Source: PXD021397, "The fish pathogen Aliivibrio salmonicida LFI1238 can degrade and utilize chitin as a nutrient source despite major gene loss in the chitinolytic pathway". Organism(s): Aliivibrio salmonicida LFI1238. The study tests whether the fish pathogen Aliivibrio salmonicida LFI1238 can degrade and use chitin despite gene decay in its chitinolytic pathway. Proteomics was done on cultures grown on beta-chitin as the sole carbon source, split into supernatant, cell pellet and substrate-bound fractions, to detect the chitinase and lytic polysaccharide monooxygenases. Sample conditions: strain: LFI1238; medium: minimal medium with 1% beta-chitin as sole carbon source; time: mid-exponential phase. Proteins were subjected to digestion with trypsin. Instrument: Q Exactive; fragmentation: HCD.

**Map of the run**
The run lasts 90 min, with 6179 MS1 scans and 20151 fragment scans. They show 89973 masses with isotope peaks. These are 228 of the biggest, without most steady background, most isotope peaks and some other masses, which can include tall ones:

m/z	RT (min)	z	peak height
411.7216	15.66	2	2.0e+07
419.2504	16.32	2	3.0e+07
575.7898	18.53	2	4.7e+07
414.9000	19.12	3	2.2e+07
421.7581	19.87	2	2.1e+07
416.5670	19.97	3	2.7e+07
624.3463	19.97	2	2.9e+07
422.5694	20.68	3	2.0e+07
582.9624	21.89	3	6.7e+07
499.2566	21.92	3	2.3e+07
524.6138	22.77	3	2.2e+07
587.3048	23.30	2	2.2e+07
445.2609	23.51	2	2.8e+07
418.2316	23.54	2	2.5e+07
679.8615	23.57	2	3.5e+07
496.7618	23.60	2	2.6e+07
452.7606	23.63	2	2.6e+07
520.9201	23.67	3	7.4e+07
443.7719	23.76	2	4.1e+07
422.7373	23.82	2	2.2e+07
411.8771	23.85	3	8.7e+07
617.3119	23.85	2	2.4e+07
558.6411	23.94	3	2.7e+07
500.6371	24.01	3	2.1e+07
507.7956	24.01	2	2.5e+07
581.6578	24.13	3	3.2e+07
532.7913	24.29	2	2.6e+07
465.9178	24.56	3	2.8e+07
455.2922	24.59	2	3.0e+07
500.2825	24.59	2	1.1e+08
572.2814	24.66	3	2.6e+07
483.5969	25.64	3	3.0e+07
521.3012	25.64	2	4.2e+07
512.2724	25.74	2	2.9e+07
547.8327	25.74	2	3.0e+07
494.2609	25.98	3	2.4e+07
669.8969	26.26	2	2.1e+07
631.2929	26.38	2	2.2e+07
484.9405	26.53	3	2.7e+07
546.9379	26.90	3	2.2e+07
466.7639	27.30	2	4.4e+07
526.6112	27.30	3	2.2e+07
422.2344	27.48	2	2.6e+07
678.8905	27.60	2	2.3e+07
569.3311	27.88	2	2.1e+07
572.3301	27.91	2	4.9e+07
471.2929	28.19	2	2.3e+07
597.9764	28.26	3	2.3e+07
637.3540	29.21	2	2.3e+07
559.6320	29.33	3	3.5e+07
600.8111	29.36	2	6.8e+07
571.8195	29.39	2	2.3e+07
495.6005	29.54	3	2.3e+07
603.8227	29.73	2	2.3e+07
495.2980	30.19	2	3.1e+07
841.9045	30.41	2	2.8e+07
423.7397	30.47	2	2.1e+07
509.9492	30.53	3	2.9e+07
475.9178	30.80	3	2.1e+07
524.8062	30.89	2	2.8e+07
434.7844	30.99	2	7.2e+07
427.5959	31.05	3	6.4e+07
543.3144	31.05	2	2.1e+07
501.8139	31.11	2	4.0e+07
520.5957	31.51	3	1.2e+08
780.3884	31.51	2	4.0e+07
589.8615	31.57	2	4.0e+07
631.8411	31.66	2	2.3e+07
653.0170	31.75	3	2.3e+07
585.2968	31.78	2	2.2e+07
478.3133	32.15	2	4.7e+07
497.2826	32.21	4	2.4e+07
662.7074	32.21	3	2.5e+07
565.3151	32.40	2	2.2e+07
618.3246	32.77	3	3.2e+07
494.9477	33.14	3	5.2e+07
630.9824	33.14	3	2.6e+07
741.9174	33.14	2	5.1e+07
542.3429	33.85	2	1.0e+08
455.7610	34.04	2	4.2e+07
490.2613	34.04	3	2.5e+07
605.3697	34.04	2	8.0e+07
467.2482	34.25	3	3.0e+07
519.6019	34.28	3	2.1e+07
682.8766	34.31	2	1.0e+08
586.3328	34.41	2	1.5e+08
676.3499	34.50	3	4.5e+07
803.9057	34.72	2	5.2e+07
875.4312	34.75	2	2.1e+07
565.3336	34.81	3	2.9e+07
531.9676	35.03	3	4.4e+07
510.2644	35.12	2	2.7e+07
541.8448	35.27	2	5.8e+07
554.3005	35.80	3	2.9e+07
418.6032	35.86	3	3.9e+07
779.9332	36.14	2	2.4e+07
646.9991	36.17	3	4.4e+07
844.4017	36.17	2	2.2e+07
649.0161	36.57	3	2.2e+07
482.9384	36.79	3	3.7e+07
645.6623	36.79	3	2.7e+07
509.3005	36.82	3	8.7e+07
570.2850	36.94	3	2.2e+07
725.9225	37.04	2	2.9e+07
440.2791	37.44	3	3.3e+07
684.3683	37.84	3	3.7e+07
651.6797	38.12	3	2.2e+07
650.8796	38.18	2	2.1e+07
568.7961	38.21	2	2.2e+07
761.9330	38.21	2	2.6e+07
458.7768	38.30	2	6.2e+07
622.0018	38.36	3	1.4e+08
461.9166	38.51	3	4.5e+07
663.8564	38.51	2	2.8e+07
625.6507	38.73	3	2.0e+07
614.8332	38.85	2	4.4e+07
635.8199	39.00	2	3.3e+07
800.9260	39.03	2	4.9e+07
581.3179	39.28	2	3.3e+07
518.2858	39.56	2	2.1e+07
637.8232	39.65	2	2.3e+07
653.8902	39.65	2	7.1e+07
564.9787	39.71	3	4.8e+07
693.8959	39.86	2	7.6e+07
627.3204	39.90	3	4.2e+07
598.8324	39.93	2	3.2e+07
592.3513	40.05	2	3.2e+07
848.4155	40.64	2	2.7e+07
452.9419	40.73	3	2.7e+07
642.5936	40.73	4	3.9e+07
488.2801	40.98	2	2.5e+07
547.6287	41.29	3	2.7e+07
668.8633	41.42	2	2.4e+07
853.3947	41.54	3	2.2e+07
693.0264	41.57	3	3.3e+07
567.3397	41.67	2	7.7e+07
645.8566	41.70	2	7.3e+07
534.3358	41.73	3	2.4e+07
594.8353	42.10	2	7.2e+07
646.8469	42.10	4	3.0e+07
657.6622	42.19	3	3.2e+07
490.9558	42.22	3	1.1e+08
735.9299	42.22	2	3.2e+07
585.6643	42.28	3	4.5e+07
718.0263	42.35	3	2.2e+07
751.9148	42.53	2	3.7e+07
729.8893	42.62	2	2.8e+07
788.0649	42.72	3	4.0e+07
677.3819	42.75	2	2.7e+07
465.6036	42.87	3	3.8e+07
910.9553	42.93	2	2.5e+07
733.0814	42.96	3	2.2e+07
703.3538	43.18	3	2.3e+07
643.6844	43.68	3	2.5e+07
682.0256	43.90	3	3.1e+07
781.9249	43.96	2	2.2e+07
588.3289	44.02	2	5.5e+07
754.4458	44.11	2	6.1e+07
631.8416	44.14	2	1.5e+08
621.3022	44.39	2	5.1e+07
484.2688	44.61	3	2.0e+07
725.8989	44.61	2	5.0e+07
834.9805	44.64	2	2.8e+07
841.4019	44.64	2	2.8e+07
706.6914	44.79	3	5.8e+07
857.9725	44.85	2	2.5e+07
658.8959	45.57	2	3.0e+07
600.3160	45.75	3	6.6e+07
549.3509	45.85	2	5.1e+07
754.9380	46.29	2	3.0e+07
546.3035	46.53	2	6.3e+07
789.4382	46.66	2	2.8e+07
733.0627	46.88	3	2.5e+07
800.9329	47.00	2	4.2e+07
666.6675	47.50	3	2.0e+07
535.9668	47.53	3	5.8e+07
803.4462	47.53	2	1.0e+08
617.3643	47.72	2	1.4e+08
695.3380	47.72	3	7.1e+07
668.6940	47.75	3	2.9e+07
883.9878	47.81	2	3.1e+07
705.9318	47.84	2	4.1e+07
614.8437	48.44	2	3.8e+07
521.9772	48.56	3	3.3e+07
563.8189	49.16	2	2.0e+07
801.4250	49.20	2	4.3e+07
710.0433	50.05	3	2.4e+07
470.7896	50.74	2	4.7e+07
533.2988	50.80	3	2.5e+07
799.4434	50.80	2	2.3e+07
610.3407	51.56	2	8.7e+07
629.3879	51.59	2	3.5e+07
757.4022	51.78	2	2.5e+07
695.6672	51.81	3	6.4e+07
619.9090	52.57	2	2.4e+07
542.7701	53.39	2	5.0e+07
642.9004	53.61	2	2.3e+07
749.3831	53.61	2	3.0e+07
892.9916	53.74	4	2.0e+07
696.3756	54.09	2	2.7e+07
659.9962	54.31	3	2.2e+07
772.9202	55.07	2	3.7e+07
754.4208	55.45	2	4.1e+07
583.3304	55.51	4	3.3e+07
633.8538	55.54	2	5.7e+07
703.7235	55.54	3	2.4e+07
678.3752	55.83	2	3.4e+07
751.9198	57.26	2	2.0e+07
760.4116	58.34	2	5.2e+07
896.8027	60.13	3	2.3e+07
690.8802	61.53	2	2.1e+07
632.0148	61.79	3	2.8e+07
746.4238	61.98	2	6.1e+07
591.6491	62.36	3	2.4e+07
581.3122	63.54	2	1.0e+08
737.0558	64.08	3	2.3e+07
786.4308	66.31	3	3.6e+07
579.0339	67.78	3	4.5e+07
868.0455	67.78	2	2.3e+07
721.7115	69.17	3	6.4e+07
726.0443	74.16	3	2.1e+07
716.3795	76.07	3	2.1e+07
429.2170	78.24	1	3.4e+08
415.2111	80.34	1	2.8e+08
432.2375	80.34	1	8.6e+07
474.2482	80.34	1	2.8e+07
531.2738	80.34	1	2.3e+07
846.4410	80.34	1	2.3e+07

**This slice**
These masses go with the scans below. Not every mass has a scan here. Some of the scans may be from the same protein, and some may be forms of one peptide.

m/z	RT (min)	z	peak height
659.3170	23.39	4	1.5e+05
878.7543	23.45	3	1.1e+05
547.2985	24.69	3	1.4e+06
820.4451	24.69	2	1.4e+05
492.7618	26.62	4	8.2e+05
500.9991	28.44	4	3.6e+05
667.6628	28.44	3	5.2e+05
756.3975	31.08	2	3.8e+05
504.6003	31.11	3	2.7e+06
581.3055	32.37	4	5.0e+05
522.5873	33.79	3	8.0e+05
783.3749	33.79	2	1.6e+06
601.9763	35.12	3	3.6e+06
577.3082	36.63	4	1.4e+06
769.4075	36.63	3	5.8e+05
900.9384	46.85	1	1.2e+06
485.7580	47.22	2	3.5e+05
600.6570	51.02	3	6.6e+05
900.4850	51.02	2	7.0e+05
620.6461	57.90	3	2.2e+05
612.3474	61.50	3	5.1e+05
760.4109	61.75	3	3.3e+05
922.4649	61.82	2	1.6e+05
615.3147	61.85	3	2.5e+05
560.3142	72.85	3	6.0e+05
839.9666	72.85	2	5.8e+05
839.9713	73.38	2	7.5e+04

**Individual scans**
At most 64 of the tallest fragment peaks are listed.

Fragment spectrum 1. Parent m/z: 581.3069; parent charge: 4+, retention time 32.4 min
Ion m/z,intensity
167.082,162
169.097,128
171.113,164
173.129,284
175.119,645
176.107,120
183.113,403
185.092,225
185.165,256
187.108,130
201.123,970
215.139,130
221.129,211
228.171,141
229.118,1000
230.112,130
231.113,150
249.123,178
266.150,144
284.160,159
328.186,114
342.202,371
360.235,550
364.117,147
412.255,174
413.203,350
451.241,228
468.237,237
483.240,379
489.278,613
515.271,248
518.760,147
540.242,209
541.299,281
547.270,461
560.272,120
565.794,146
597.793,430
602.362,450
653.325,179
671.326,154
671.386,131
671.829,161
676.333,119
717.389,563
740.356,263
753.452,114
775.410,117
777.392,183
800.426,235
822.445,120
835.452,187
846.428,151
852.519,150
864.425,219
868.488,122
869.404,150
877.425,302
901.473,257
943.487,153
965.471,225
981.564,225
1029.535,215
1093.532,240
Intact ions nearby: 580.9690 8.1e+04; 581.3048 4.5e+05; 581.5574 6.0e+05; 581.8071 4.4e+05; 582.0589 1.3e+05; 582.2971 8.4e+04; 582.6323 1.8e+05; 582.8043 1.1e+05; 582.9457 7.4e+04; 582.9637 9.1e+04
Candidate: LDLVKPSVEFTGATM(+15.99)DIEGKR - near certain
From: DUF3581 domain-containing protein (VSAL_I1766, B6EN40)
Fragment ions:
y1: 175.119
y3: 360.235
y4: 489.278
y5: 602.362
y6: 717.389
y7: 864.425
y8: 965.471
y8++: 483.240
y9++: 518.760
y10: 1093.532
y10++: 547.270
y11++: 597.793
y12++: 671.326
y16++: 877.425
b2: 229.118
b3: 342.202
b7: 753.452
b8: 852.519
b9: 981.564
y7-CH4SO: 800.426
y8-CH4SO: 901.473
y8-CH4SO++: 451.241
y10-CH4SO: 1029.535
y10-CH4SO++: 515.271
y11-CH4SO++: 565.794
a2: 201.123
int(PS-H2O): 167.082
int(SV-H2O): 169.097
int(PS): 185.092
int(SV): 187.108
int(FT-CO): 221.129
int(VK): 228.171
int(TGA): 230.112
int(FT-H2O): 231.113
int(FT): 249.123
int(PSV-H2O): 266.150
int(PSV): 284.160
int(DLV): 328.186
int(TM(+15.99)D): 364.117
int(VKPS): 412.255
int(PSVE): 413.203
int(PSVEF): 560.272
y12++ 13C: 671.829

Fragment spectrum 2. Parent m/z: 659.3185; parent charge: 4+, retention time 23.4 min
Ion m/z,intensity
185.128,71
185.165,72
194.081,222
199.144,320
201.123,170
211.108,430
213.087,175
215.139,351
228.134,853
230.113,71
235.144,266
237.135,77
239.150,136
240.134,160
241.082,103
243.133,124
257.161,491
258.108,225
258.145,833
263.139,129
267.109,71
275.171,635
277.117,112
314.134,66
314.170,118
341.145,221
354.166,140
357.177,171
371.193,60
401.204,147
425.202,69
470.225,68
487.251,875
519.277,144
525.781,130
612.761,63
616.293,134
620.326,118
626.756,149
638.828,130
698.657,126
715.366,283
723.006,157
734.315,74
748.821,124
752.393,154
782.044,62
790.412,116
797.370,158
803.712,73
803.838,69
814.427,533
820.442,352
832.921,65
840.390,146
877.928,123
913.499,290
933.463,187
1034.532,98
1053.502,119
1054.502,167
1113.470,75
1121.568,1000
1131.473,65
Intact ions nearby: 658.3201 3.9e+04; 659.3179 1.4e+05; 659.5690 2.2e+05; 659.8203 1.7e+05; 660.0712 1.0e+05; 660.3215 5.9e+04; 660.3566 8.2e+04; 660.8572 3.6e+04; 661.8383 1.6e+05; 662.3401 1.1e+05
Candidate: VQELAFEHM(+15.99)QEPEHVVVEPDQK - near certain
From: ATP-dependent RNA helicase RhlB (rhlB, B6EPA4)
Fragment ions:
y2: 275.171
y4: 487.251
y5: 616.293
y6: 715.366
y7: 814.427
y8: 913.499
y9++: 525.781
y11++: 638.828
y17+++: 698.657
b2: 228.134
b3: 357.177
y2-H2O: 257.161
y2-NH3: 258.145
y4-NH3: 470.225
b2-NH3: 211.108
int(LA): 185.128
int(VV): 199.144
int(PD): 213.087
int(EL-CO): 215.139
int(QE-CO): 230.113
int(HV): 237.135
int(EL): 243.133
int(QE): 258.108
int(EH): 267.109
int(FE): 277.117
int(ELA): 314.170
int(PDQ): 341.145
int(QEL): 371.193

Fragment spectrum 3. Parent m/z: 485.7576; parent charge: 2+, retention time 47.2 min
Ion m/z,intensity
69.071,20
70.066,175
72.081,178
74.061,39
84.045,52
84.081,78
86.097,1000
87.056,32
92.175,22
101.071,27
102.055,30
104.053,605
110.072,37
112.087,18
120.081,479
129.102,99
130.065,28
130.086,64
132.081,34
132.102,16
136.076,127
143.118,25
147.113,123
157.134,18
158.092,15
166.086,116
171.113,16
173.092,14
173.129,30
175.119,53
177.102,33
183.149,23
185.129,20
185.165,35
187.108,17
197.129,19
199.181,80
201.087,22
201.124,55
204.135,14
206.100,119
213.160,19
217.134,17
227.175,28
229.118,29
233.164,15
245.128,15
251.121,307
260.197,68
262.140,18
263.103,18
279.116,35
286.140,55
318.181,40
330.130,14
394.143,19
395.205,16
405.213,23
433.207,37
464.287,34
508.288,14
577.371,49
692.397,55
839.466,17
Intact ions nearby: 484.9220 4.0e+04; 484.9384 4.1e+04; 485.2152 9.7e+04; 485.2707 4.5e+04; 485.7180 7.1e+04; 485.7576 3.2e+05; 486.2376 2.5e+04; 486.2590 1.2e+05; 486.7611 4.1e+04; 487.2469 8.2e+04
Candidate: MFDLGFIK - near certain
From: ATP-dependent RNA helicase RhlB (rhlB, B6EPA4)
Fragment ions:
y1: 147.113
y2: 260.197
y4: 464.287
y5: 577.371
y6: 692.397
y7: 839.466
b2: 279.116
b3: 394.143
y1-H2O: 129.102
y1-NH3: 130.086
a2: 251.121
int(LG-CO): 143.118
int(LG): 171.113
int(DL-CO): 201.124
int(DL): 229.118
int(FD): 263.103
int(DLG): 286.140
int(LGF): 318.181
int(FDLG): 433.207
Imm-K-NH3: 84.081
Imm-L/I: 86.097
Imm-M: 104.053
Imm-F: 120.081

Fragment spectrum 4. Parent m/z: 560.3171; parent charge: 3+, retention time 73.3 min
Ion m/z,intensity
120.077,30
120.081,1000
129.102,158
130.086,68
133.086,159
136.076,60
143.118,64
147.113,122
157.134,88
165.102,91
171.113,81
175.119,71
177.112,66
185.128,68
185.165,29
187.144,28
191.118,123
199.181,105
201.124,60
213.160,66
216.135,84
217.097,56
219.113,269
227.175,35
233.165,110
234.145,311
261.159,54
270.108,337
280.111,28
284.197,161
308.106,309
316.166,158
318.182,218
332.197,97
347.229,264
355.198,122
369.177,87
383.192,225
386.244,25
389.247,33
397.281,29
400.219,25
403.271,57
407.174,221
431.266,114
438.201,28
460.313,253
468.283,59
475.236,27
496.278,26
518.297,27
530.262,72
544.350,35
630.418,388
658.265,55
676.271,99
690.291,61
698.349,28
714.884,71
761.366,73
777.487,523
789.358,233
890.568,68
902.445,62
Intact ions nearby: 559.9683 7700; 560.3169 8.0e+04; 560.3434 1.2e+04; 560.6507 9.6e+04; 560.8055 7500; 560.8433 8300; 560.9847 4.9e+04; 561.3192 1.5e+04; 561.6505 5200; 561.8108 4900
Candidate: FC(+57.02)VPGDLLFAVLLSK - very likely
From: DUF3581 domain-containing protein (VSAL_I1766, B6EN40)
Fragment ions:
y1: 147.113
y2: 234.145
y3: 347.229
y4: 460.313
y6: 630.418
y7: 777.487
y7++: 389.247
y8: 890.568
b2: 308.106
b3: 407.174
b6: 676.271
b7: 789.358
b8: 902.445
y1-H2O: 129.102
y1-NH3: 130.086
y2-H2O: 216.135
b6-H2O: 658.265
a2: 280.111
a7: 761.366
int(AV-CO): 143.118
int(AV): 171.113
int(VL-CO): 185.165
int(FA-CO): 191.118
int(LL-CO): 199.181
int(LS): 201.124
int(VL): 213.160
int(FA): 219.113
int(LL): 227.175
int(LF-CO): 233.165
int(LF): 261.159
int(PGD): 270.108
int(AVL): 284.197
int(FAV): 318.182
int(LFA): 332.197
int(VPGD): 369.177
int(PGDL): 383.192
int(AVLL): 397.281
int(LFAV): 431.266
int(PGDLL): 496.278
Imm-F: 120.081

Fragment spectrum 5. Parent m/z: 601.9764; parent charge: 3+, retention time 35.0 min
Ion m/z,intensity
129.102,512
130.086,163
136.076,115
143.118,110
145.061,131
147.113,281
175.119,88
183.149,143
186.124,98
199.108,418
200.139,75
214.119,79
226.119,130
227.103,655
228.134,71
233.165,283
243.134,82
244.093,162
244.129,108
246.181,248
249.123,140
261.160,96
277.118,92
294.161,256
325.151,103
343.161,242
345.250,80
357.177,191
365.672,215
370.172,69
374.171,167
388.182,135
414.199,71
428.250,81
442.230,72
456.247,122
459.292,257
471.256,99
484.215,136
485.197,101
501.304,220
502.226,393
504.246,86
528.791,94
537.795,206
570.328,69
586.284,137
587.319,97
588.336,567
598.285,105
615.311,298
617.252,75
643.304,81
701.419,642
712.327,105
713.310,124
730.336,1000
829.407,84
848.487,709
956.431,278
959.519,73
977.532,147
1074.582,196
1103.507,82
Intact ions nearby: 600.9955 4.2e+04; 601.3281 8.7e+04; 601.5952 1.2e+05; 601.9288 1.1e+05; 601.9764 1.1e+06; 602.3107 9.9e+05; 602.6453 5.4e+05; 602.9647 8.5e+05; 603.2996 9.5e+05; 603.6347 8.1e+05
Candidate: SGDKNIDPEFIENVVK - near certain
From: DUF3581 domain-containing protein (VSAL_I1766, B6EN40)
Fragment ions:
y1: 147.113
y2: 246.181
y3: 345.250
y4: 459.292
y5: 588.336
y6: 701.419
y7: 848.487
y8: 977.532
y9: 1074.582
y9++: 537.795
b2: 145.061
b4: 388.182
b5: 502.226
b6: 615.311
b7: 730.336
b7++: 365.672
b8++: 414.199
b9: 956.431
b10: 1103.507
b15++: 829.407
y1-H2O: 129.102
y1-NH3: 130.086
y5-H2O: 570.328
y8-H2O: 959.519
y9-H2O++: 528.791
b4-H2O: 370.172
b5-H2O: 484.215
b5-NH3: 485.197
b6-NH3: 598.285
b7-H2O: 712.327
b7-NH3: 713.310
a6: 587.319
int(NV-CO): 186.124
int(PE-CO): 199.108
int(NI-CO): 200.139
int(NV): 214.119
int(PE): 227.103
int(NI): 228.134
int(FI-CO): 233.165
int(IE): 243.134
int(EN): 244.093
int(DK): 244.129
int(EF-CO): 249.123
int(FI): 261.160
int(EF): 277.118
int(NID): 343.161
int(IEN): 357.177
int(PEF): 374.171
int(ENVV): 442.230
int(IENV): 456.247
int(DKNI): 471.256
int(FIEN): 504.246

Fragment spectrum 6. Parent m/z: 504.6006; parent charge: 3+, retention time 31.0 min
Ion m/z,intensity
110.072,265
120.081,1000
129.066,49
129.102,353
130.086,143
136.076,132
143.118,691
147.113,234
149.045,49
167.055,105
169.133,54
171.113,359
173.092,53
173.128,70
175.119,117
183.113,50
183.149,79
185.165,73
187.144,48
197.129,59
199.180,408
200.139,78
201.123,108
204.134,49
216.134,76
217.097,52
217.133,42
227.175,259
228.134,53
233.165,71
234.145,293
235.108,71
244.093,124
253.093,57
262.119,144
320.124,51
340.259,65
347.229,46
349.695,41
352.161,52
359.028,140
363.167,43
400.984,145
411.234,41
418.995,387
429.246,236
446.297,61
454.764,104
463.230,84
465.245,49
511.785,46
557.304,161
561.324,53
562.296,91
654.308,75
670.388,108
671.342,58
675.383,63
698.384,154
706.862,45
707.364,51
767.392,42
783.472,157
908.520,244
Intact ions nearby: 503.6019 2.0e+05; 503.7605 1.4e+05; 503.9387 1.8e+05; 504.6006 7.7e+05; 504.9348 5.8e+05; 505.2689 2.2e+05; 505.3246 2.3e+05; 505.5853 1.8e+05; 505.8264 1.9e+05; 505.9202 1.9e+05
Candidate: VAGDFNPIHDVISK - near certain
From: DUF3581 domain-containing protein (VSAL_I1766, B6EN40)
Fragment ions:
y1: 147.113
y2: 234.145
y3: 347.229
y4: 446.297
y5: 561.324
y6: 698.384
y6++: 349.695
y8: 908.520
y8++: 454.764
y9++: 511.785
y12++: 671.342
y13++: 706.862
b2: 171.113
b3: 228.134
y1-H2O: 129.102
y1-NH3: 130.086
y2-H2O: 216.134
a2: 143.118
a3: 200.139
int(AG): 129.066
int(IS-CO): 173.128
int(IS-H2O): 183.113
int(IS): 201.123
int(AGD): 244.093
int(HD): 253.093
int(FN): 262.119
int(GDF): 320.124
int(HDV): 352.161
int(PIHD): 463.230
int(IHDV): 465.245
int(PIHDV): 562.296
int(PIHDVI): 675.383
Imm-H: 110.072
Imm-F: 120.081
y13++ 13C: 707.364

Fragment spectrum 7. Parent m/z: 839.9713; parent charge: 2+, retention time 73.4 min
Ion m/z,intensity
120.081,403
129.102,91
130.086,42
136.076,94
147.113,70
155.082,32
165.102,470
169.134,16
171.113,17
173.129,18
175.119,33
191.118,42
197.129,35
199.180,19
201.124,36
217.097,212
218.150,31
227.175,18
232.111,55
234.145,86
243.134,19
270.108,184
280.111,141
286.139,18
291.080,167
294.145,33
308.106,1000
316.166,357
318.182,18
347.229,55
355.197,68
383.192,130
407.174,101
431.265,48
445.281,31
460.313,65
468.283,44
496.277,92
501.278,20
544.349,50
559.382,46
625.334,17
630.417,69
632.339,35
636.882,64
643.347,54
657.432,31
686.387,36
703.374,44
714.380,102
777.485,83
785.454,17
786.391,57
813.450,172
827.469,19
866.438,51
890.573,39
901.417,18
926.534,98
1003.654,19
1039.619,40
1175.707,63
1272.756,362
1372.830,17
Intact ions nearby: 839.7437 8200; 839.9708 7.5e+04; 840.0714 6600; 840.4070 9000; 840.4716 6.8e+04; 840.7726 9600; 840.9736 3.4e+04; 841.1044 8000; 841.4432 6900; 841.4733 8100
The same neutral mass as scan 4, in a different charge state and at about the same time. The peaks in common include that scan's b3, y1, y2, y3, y4, y6, y7 and y8.
Candidate: FC(+57.02)VPGDLLFAVLLSK - very likely
From: DUF3581 domain-containing protein (VSAL_I1766, B6EN40)
Fragment ions:
y1: 147.113
y2: 234.145
y3: 347.229
y4: 460.313
y5: 559.382
y6: 630.417
y7: 777.485
y8: 890.573
y9: 1003.654
y11: 1175.707
y12: 1272.756
y12++: 636.882
b2: 308.106
b3: 407.174
y1-H2O: 129.102
y1-NH3: 130.086
a2: 280.111
int(PG): 155.082
int(VP-CO): 169.134
int(AV): 171.113
int(LS-CO): 173.129
int(VP): 197.129
int(LL-CO): 199.180
int(LS): 201.124
int(LL): 227.175
int(PGD): 270.108
int(GDL): 286.139
int(FAV): 318.182
int(PGDL): 383.192
int(LFAV): 431.265
int(LLFA): 445.281
int(PGDLL): 496.277
int(PGDLLF): 643.347
Imm-F: 120.081

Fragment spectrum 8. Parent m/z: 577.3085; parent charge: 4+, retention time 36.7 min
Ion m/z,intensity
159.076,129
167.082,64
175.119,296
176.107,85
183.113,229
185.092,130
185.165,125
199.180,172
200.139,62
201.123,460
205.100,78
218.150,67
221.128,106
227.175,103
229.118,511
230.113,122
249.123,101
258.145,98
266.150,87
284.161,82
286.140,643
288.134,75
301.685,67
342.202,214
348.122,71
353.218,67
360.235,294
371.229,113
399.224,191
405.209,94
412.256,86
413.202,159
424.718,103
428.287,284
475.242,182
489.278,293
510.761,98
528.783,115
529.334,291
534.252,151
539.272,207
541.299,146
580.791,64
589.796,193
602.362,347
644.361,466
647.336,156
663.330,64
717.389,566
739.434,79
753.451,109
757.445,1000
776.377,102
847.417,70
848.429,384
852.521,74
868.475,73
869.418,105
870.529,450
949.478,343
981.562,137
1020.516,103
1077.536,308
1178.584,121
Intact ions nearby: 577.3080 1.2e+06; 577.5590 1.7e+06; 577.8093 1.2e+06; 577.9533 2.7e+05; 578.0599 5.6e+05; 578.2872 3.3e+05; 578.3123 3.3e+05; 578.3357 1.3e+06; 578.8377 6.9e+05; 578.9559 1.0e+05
Compared with scan 1, this peptide measures about 15.99 Da lighter. Shared peaks include that scan's b7, b8, b9, y1, y3, y4, y5 and y6. Moved by the same mass, divided by the ion's charge: that scan's y7 to 848.429, y8 to 949.478, y8++ to 475.242, y9++ to 510.761, y10 to 1077.536.
Candidate: LDLVKPSVEFTGATMDIEGKR - near certain
From: DUF3581 domain-containing protein (VSAL_I1766, B6EN40)
Fragment ions:
y1: 175.119
y3: 360.235
y4: 489.278
y5: 602.362
y5++: 301.685
y6: 717.389
y7: 848.429
y7++: 424.718
y8: 949.478
y8++: 475.242
y9: 1020.516
y9++: 510.761
y10: 1077.536
y10++: 539.272
y11: 1178.584
y11++: 589.796
y12++: 663.330
b2: 229.118
b3: 342.202
b7: 753.451
b8: 852.521
b9: 981.562
y11-H2O++: 580.791
a2: 201.123
int(TG): 159.076
int(PS-H2O): 167.082
int(PS): 185.092
int(FT-CO): 221.128
int(TGA): 230.113
int(FT): 249.123
int(PSV-H2O): 266.150
int(PSV): 284.161
int(TMD): 348.122
int(VKPS): 412.256
int(PSVE): 413.202

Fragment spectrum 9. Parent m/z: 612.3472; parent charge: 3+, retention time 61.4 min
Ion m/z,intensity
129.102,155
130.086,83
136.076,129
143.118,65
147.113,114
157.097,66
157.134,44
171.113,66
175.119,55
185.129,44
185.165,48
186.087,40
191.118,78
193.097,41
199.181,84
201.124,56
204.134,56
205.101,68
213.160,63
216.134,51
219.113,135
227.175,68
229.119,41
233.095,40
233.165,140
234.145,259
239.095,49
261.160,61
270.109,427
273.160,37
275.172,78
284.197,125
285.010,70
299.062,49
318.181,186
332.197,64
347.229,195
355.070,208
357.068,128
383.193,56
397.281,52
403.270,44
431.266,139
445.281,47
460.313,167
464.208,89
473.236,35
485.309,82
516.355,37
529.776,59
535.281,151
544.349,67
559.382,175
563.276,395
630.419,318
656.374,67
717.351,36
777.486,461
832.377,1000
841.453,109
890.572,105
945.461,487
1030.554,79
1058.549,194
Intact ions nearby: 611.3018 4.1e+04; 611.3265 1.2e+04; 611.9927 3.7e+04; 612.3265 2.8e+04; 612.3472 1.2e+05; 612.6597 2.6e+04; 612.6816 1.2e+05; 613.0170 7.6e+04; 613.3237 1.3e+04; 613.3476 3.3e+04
Relative to scan 4, this peptide measures about 156.09 Da heavier. Recurring here: that scan's y1, y2, y3, y4, y6, y7 and y8. Moved by the same mass: that scan's b2 to 464.208 (b3 here), b3 to 563.276 (b4 here), b6 to 832.377 (b7 here), b7 to 945.461 (b8 here), b8 to 1058.549 (b9 here).
Candidate: RFC(+57.02)VPGDLLFAVLLSK - near certain
From: DUF3581 domain-containing protein (VSAL_I1766, B6EN40)
Fragment ions:
y1: 147.113
y2: 234.145
y3: 347.229
y4: 460.313
y5: 559.382
y6: 630.419
y7: 777.486
y8: 890.572
b3: 464.208
b4: 563.276
b6: 717.351
b7: 832.377
b8: 945.461
b8++: 473.236
b9: 1058.549
b9++: 529.776
y1-H2O: 129.102
y1-NH3: 130.086
y2-H2O: 216.134
a4: 535.281
a9: 1030.554
int(AV-CO): 143.118
int(AV): 171.113
int(VL-CO): 185.165
int(FA-CO): 191.118
int(LL-CO): 199.181
int(LS): 201.124
int(VL): 213.160
int(FA): 219.113
int(LL): 227.175
int(DL): 229.119
int(LF-CO): 233.165
int(LF): 261.160
int(PGD): 270.109
int(AVL): 284.197
int(FAV): 318.181
int(LFA): 332.197
int(PGDL): 383.193
int(AVLL): 397.281
int(LFAV): 431.266
int(LLFA): 445.281

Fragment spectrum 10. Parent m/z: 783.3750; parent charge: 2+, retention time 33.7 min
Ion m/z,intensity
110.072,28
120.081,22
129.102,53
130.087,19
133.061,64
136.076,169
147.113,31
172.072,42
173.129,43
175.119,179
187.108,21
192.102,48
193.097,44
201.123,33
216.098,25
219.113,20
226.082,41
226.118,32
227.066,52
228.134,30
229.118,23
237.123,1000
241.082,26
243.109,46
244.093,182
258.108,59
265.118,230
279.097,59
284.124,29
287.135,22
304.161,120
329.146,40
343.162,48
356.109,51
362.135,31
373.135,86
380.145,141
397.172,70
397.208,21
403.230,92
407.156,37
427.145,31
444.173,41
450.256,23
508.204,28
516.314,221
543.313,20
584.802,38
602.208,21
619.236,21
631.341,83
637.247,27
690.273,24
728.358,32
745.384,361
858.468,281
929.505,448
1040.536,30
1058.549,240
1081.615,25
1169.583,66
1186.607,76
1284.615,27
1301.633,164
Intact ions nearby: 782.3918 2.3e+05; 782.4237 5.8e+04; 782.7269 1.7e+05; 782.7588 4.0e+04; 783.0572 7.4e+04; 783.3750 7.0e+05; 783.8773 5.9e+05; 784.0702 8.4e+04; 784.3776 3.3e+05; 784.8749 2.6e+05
Candidate: TYDQEAINDLVER - near certain
From: DUF3581 domain-containing protein (VSAL_I1766, B6EN40)
Fragment ions:
y1: 175.119
y2: 304.161
y3: 403.230
y4: 516.314
y5: 631.341
y6: 745.384
y7: 858.468
y8: 929.505
y9: 1058.549
y10: 1186.607
y11: 1301.633
b2: 265.118
b3: 380.145
b4: 508.204
b5: 637.247
y2-NH3: 287.135
y6-NH3: 728.358
y9-H2O: 1040.536
y10-NH3: 1169.583
y10-H2O++: 584.802
y11-NH3: 1284.615
b3-H2O: 362.135
b5-H2O: 619.236
b6-H2O: 690.273
a2: 237.123
int(DL-CO): 201.123
int(DQ-CO): 216.098
int(IN): 228.134
int(DL): 229.118
int(DQ): 244.093
int(QE): 258.108
int(YD): 279.097
int(QEA): 329.146
int(IND): 343.162
int(DQE): 373.135
int(YDQ): 407.156
int(DQEA): 444.173
Imm-Y: 136.076

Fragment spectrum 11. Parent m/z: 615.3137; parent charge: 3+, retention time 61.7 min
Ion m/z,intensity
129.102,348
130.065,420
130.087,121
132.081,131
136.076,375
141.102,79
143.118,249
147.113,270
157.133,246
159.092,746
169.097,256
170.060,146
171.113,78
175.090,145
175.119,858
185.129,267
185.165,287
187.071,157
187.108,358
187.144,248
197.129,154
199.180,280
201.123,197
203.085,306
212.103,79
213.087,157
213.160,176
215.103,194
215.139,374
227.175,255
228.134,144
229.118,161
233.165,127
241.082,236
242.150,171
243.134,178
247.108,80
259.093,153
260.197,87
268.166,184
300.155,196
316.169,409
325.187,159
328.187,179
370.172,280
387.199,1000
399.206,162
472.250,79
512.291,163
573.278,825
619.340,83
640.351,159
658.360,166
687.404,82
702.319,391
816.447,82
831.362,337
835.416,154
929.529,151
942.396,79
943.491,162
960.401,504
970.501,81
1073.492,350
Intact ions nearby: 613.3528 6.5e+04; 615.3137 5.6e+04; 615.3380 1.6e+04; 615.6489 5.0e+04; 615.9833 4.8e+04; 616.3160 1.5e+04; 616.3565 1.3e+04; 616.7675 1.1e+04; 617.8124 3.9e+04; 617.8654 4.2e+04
Candidate: MALLQTLIEEEWPDR - near certain
From: ATP-dependent RNA helicase RhlB (rhlB, B6EPA4)
Fragment ions:
y1: 175.119
y3: 387.199
y4: 573.278
y5: 702.319
y6: 831.362
y7: 960.401
y8: 1073.492
b2: 203.085
b3: 316.169
b6: 658.360
y3-NH3: 370.172
y7-H2O: 942.396
b6-H2O: 640.351
a2: 175.090
int(AL-CO): 157.133
int(AL): 185.129
int(TL-CO): 187.144
int(TL-H2O): 197.129
int(LL-CO): 199.180
int(PD): 213.087
int(TL): 215.139
int(LL): 227.175
int(EE-H2O): 241.082
int(LQ): 242.150
int(IE): 243.134
int(EE): 259.093
Imm-W: 159.092

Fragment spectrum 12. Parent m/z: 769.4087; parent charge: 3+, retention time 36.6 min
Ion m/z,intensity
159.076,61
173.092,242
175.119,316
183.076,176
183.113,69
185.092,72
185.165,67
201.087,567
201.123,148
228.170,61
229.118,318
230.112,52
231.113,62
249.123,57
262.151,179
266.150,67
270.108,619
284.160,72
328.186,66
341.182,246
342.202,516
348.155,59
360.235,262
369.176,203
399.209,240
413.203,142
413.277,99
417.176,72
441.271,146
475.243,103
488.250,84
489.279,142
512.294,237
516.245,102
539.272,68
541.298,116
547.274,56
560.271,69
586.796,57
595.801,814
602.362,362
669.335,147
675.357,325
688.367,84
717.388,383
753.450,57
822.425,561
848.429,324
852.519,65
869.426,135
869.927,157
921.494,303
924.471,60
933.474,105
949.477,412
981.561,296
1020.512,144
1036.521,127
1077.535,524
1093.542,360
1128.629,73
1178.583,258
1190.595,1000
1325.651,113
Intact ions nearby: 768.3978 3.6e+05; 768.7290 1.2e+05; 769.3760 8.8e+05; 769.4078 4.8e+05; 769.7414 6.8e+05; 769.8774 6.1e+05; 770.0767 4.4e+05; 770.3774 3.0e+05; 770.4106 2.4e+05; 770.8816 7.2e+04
The same neutral mass as scan 8, at another charge and at about the same time. The peaks in common include that scan's y6, y7, y8, y8++, y9, y10, y10++ and y11.
Candidate: LDLVKPSVEFTGATMDIEGKR - near certain
From: DUF3581 domain-containing protein (VSAL_I1766, B6EN40)
Fragment ions:
y1: 175.119
y3: 360.235
y4: 489.279
y5: 602.362
y6: 717.388
y7: 848.429
y8: 949.477
y8++: 475.243
y9: 1020.512
y10: 1077.535
y10++: 539.272
y11: 1178.583
y12: 1325.651
y16++: 869.426
y17++: 933.474
b2: 229.118
b3: 342.202
b4: 441.271
b7: 753.450
b8: 852.519
b9: 981.561
b10: 1128.629
y17-H2O++: 924.471
a2: 201.123
a4: 413.277
int(TGA): 230.112
int(PSV-H2O): 266.150
int(PSV): 284.160
int(DLV): 328.186
int(PSVE): 413.203
int(PSVEF): 560.271
y16++ 13C: 869.927
Probably mixed in: EAFPGDVFYLHSR/2 at m/z 769.38, with b2 201.087, y2 262.151, b3 348.155, y3 399.209, y4 512.294, y5 675.357, y6 822.425, y7 921.494, y8 1036.521, y9 1093.542, y10 1190.595

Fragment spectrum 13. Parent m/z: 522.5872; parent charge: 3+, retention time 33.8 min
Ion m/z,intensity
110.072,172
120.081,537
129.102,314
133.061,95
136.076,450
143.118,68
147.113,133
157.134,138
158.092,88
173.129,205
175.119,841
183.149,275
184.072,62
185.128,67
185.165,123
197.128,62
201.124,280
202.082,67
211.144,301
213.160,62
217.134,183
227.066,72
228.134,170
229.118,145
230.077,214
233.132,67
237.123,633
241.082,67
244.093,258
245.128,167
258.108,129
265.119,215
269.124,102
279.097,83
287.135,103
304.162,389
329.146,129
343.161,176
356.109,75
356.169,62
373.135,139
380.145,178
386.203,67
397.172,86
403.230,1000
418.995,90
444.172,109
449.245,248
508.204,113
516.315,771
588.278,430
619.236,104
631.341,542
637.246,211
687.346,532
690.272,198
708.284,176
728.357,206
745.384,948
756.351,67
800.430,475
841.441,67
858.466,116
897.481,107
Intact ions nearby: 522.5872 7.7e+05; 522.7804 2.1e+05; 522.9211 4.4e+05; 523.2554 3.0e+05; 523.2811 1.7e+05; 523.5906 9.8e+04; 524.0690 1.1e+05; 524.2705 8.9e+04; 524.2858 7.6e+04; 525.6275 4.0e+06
The same neutral mass as scan 10, at another charge and at about the same time. The peaks in common include scan 10's b5, y1, y2, y3, y4, y5, y6 and y7.
Candidate: TYDQEAINDLVER - near certain
From: DUF3581 domain-containing protein (VSAL_I1766, B6EN40)
Fragment ions:
y1: 175.119
y2: 304.162
y3: 403.230
y4: 516.315
y5: 631.341
y6: 745.384
y7: 858.466
b2: 265.119
b3: 380.145
b4: 508.204
b5: 637.246
b6: 708.284
y1-NH3: 158.092
y2-NH3: 287.135
y3-NH3: 386.203
y6-NH3: 728.357
y7-NH3: 841.441
b5-H2O: 619.236
b6-H2O: 690.272
a2: 237.123
int(AI-CO): 157.134
int(AI): 185.128
int(LV-CO): 185.165
int(DL-CO): 201.124
int(ND-CO): 202.082
int(LV): 213.160
int(IN): 228.134
int(DL): 229.118
int(ND): 230.077
int(DQ): 244.093
int(QE): 258.108
int(YD): 279.097
int(QEA): 329.146
int(IND): 343.161
int(DQE): 373.135
int(DQEA): 444.172
Imm-Y: 136.076

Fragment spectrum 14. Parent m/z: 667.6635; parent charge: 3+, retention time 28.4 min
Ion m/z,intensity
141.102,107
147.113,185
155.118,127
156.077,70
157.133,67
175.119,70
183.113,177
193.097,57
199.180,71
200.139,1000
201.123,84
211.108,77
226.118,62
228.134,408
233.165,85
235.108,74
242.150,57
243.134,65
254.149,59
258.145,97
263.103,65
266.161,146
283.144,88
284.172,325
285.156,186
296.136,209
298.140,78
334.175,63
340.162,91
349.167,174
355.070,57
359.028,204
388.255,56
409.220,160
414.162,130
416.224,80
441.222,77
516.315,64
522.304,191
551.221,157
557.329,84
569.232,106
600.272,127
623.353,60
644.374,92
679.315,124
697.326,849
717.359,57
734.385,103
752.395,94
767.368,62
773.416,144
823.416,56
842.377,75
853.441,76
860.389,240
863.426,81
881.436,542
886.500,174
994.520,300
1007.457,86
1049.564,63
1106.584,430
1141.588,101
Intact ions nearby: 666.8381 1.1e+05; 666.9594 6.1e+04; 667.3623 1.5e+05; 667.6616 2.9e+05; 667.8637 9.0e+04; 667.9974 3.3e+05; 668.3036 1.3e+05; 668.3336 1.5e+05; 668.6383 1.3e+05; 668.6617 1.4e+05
Candidate: TGHLITEELFYPSNDHK - near certain
From: ATP-dependent RNA helicase RhlB (rhlB, B6EPA4)
Fragment ions:
y1: 147.113
y2: 284.172
y5: 600.272
y6: 697.326
y6++: 349.167
y7: 860.389
y8: 1007.457
b3: 296.136
b4: 409.220
b5: 522.304
b6: 623.353
b7: 752.395
b8: 881.436
b8++: 441.222
b9: 994.520
b10: 1141.588
y2-H2O: 266.161
y6-H2O: 679.315
y6-H2O++: 340.162
y7-H2O: 842.377
b7-H2O: 734.385
b8-H2O: 863.426
a8: 853.441
int(EL): 243.134
int(PSND): 414.162
int(PSNDH): 551.221

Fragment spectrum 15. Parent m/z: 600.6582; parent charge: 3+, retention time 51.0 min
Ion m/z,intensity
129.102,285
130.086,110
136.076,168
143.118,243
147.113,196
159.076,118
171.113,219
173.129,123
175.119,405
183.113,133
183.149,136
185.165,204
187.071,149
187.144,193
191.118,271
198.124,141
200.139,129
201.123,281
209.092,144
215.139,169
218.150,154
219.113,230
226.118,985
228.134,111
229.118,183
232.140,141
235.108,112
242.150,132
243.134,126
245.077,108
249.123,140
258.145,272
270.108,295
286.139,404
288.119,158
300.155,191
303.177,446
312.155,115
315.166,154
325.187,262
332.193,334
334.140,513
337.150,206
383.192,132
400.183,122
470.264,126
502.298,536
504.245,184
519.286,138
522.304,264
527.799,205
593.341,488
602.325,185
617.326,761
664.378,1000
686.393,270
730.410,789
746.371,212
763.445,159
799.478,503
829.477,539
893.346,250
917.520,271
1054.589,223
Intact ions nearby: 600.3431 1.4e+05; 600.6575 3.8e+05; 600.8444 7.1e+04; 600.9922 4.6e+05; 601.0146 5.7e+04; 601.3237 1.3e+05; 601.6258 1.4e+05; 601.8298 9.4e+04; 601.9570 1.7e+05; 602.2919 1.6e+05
Candidate: FADLGLEPQVLDGLNAK - near certain
From: ATP-dependent RNA helicase RhlB (rhlB, B6EPA4)
Fragment ions:
y1: 147.113
y2: 218.150
y3: 332.193
y5: 502.298
y7: 730.410
y8: 829.477
y10: 1054.589
y10++: 527.799
b2: 219.113
b3: 334.140
b5: 504.245
b6: 617.326
b7: 746.371
y1-H2O: 129.102
y1-NH3: 130.086
y2-H2O: 200.139
y2-NH3: 201.123
y3-NH3: 315.166
y9-H2O++: 470.264
y10-NH3++: 519.286
a2: 191.118
int(DLG): 286.139
int(ADL): 300.155
int(PQV): 325.187
int(DGLN): 400.183
Probably mixed in: FGC(+57.02)EQGVDFVAASFIR/3 at m/z 601.62, with y1 175.119, y4 522.304, y5 593.341, y6 664.378, y7 763.445, b8 893.346

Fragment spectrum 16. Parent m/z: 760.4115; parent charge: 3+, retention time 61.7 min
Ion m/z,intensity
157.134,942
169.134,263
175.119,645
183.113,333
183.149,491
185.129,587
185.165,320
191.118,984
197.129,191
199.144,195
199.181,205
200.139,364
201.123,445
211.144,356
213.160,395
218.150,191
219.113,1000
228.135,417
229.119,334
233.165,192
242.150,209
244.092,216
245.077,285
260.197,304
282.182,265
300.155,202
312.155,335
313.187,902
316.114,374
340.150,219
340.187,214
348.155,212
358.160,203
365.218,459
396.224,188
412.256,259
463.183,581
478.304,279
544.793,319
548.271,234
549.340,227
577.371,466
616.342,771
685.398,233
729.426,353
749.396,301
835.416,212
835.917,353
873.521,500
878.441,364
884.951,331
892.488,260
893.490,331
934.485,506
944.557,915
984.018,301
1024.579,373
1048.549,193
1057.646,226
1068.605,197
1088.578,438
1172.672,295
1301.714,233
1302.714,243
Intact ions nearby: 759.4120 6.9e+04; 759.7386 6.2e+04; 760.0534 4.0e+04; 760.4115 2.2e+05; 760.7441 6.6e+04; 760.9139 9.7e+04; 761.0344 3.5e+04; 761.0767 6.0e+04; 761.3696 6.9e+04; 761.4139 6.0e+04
Candidate: AIQVVVLDEADRMFDLGFIK - very likely
From: ATP-dependent RNA helicase RhlB (rhlB, B6EPA4)
Fragment ions:
y2: 260.197
y5: 577.371
y14++: 835.416
y15++: 884.951
y16++: 934.485
y17++: 984.018
b2: 185.129
b3: 313.187
b4: 412.256
a2: 157.134
int(DEA): 316.114
int(LDE-H2O): 340.150
int(LDE): 358.160
y14++ 13C: 835.917

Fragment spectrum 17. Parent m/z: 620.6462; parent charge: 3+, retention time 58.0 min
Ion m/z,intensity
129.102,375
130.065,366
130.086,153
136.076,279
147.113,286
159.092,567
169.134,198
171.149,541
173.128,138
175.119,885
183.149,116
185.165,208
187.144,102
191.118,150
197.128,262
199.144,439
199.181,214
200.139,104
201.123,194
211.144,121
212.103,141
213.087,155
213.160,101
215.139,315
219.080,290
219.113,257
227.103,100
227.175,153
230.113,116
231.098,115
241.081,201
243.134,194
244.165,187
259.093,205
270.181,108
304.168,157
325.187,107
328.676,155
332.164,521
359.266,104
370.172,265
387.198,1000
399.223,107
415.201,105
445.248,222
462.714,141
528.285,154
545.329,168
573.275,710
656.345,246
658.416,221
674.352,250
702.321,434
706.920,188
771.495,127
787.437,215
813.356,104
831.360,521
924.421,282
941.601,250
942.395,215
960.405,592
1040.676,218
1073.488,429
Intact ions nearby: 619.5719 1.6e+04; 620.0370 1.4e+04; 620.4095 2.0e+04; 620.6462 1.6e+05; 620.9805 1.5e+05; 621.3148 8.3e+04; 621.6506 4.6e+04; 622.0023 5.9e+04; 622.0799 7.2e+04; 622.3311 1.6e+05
Relative to scan 11, the neutral mass is about 16.00 Da heavier. Shared peaks include that scan's y1, y3, y4, y5, y6, y7 and y8. Moved by the same mass: scan 11's b2 to 219.080, b3 to 332.164, b6 to 674.352.
Candidate: M(+15.99)ALLQTLIEEEWPDR - near certain
From: ATP-dependent RNA helicase RhlB (rhlB, B6EPA4)
Fragment ions:
y1: 175.119
y3: 387.198
y4: 573.275
y5: 702.321
y6: 831.360
y7: 960.405
y8: 1073.488
b2: 219.080
b3: 332.164
b4: 445.248
b6: 674.352
b7: 787.437
y3-NH3: 370.172
y6-H2O: 813.356
y7-H2O: 942.395
b6-H2O: 656.345
a3: 304.168
int(TL-CO): 187.144
int(TL-H2O): 197.128
int(LL-CO): 199.181
int(QT-H2O): 212.103
int(PD): 213.087
int(TL): 215.139
int(LL): 227.175
int(QT): 230.113
int(EE-CO): 231.098
int(EE-H2O): 241.081
int(IE): 243.134
int(EE): 259.093
Imm-W: 159.092

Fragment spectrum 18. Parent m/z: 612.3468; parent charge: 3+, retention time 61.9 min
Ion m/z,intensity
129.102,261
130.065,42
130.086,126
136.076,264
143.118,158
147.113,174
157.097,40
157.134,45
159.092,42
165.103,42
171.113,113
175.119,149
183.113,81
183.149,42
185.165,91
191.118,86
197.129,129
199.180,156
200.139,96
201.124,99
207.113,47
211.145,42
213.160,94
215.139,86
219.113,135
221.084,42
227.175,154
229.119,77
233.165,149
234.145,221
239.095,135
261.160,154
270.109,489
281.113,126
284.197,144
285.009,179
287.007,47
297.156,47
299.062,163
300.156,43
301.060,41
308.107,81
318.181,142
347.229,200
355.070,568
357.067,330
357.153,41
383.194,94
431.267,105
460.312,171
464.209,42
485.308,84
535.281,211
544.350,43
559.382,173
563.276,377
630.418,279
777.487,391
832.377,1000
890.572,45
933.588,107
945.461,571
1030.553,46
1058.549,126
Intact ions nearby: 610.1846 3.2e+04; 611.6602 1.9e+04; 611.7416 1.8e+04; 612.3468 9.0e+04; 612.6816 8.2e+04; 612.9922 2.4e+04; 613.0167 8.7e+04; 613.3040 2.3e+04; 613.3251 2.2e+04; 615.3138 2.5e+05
Same precursor as scan 9 and at about the same time. Shared peaks include that scan's y1, y2, y3, y4, y5, y6, y7 and y8.
Candidate: RFC(+57.02)VPGDLLFAVLLSK - near certain
From: DUF3581 domain-containing protein (VSAL_I1766, B6EN40)
Fragment ions:
y1: 147.113
y2: 234.145
y3: 347.229
y4: 460.312
y5: 559.382
y6: 630.418
y7: 777.487
y8: 890.572
b3: 464.209
b4: 563.276
b7: 832.377
b8: 945.461
b9: 1058.549
y1-H2O: 129.102
y1-NH3: 130.086
a4: 535.281
a9: 1030.553
int(PGD): 270.109
int(AVL): 284.197
int(FAV): 318.181
int(PGDL): 383.194
int(LFAV): 431.267

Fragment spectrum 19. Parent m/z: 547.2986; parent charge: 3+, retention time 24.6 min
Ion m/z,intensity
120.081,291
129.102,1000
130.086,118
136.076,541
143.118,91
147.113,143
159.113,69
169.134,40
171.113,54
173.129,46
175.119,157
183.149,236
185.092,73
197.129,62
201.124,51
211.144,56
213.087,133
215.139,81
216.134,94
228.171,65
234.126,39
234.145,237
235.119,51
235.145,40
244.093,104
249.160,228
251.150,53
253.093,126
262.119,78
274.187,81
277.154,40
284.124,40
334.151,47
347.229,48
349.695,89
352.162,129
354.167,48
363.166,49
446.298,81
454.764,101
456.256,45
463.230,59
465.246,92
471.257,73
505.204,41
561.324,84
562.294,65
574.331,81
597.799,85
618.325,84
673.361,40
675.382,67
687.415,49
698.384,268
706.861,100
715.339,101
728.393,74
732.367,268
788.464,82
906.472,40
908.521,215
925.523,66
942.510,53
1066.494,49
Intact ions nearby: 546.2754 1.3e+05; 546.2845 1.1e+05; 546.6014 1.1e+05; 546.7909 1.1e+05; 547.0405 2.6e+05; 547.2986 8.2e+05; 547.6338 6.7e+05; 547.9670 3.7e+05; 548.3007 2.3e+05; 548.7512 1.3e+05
Relative to scan 6, this peptide measures about 128.09 Da heavier. The peaks in common include that scan's y3, y4, y5, y6, y6++, y8, y8++ and y13++.
Candidate: KVAGDFNPIHDVISK - near certain
From: DUF3581 domain-containing protein (VSAL_I1766, B6EN40)
Fragment ions:
y1: 147.113
y2: 234.145
y3: 347.229
y4: 446.298
y5: 561.324
y6: 698.384
y6++: 349.695
y8: 908.521
y8++: 454.764
y13++: 706.861
b2: 228.171
b5: 471.257
b6: 618.325
b7: 732.367
b9: 942.510
b11++: 597.799
y1-H2O: 129.102
y1-NH3: 130.086
y2-H2O: 216.134
y4-NH3++: 215.139
b2-NH3: 211.144
b7-NH3: 715.339
int(AGD): 244.093
int(HDV): 352.162
int(PIHD): 463.230
int(IHDV): 465.246
int(PIHDV): 562.294
int(PIHDVI): 675.382
Imm-F: 120.081

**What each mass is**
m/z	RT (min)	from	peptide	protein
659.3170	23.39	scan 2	VQELAFEHM(+15.99)QEPEHVVVEPDQK	rhlB
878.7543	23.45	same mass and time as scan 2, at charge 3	VQELAFEHM(+15.99)QEPEHVVVEPDQK	rhlB
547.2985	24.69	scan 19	KVAGDFNPIHDVISK	DUF3581 domain-containing protein (B6EN40)
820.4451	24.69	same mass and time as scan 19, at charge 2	KVAGDFNPIHDVISK	DUF3581 domain-containing protein (B6EN40)
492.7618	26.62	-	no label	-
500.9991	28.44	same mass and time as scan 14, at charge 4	TGHLITEELFYPSNDHK	rhlB
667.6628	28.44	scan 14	TGHLITEELFYPSNDHK	rhlB
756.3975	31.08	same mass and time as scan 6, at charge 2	VAGDFNPIHDVISK	DUF3581 domain-containing protein (B6EN40)
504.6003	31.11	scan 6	VAGDFNPIHDVISK	DUF3581 domain-containing protein (B6EN40)
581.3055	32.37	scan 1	LDLVKPSVEFTGATM(+15.99)DIEGKR	DUF3581 domain-containing protein (B6EN40)
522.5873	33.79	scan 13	TYDQEAINDLVER	DUF3581 domain-containing protein (B6EN40)
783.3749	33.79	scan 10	TYDQEAINDLVER	DUF3581 domain-containing protein (B6EN40)
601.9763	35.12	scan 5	SGDKNIDPEFIENVVK	DUF3581 domain-containing protein (B6EN40)
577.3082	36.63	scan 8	LDLVKPSVEFTGATMDIEGKR	DUF3581 domain-containing protein (B6EN40)
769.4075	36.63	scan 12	LDLVKPSVEFTGATMDIEGKR	DUF3581 domain-containing protein (B6EN40)
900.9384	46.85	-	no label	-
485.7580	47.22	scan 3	MFDLGFIK	rhlB
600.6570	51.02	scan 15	FADLGLEPQVLDGLNAK	rhlB
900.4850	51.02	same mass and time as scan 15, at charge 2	FADLGLEPQVLDGLNAK	rhlB
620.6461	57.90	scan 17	M(+15.99)ALLQTLIEEEWPDR	rhlB
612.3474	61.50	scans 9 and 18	RFC(+57.02)VPGDLLFAVLLSK	DUF3581 domain-containing protein (B6EN40)
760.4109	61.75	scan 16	AIQVVVLDEADRMFDLGFIK	rhlB
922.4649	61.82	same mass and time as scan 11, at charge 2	MALLQTLIEEEWPDR	rhlB
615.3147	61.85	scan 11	MALLQTLIEEEWPDR	rhlB
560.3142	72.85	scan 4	FC(+57.02)VPGDLLFAVLLSK	DUF3581 domain-containing protein (B6EN40)
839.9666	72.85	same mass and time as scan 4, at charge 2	FC(+57.02)VPGDLLFAVLLSK	DUF3581 domain-containing protein (B6EN40)
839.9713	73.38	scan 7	FC(+57.02)VPGDLLFAVLLSK	DUF3581 domain-containing protein (B6EN40)

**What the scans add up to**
- Scans 1, 4, 5, 6, 7, 8, 9, 10, 12, 13, 18 and 19: 7 peptides of DUF3581 domain-containing protein (VSAL_I1766, B6EN40). These scans cover residues 27-57, 104-119, 163-183 and 213-225 of its 235 residues.
- Scans 2, 3, 11, 14, 15, 16 and 17: 6 peptides of ATP-dependent RNA helicase RhlB (rhlB, B6EPA4). These scans cover residues 11-27, 158-177 and 205-258 of its 434 residues.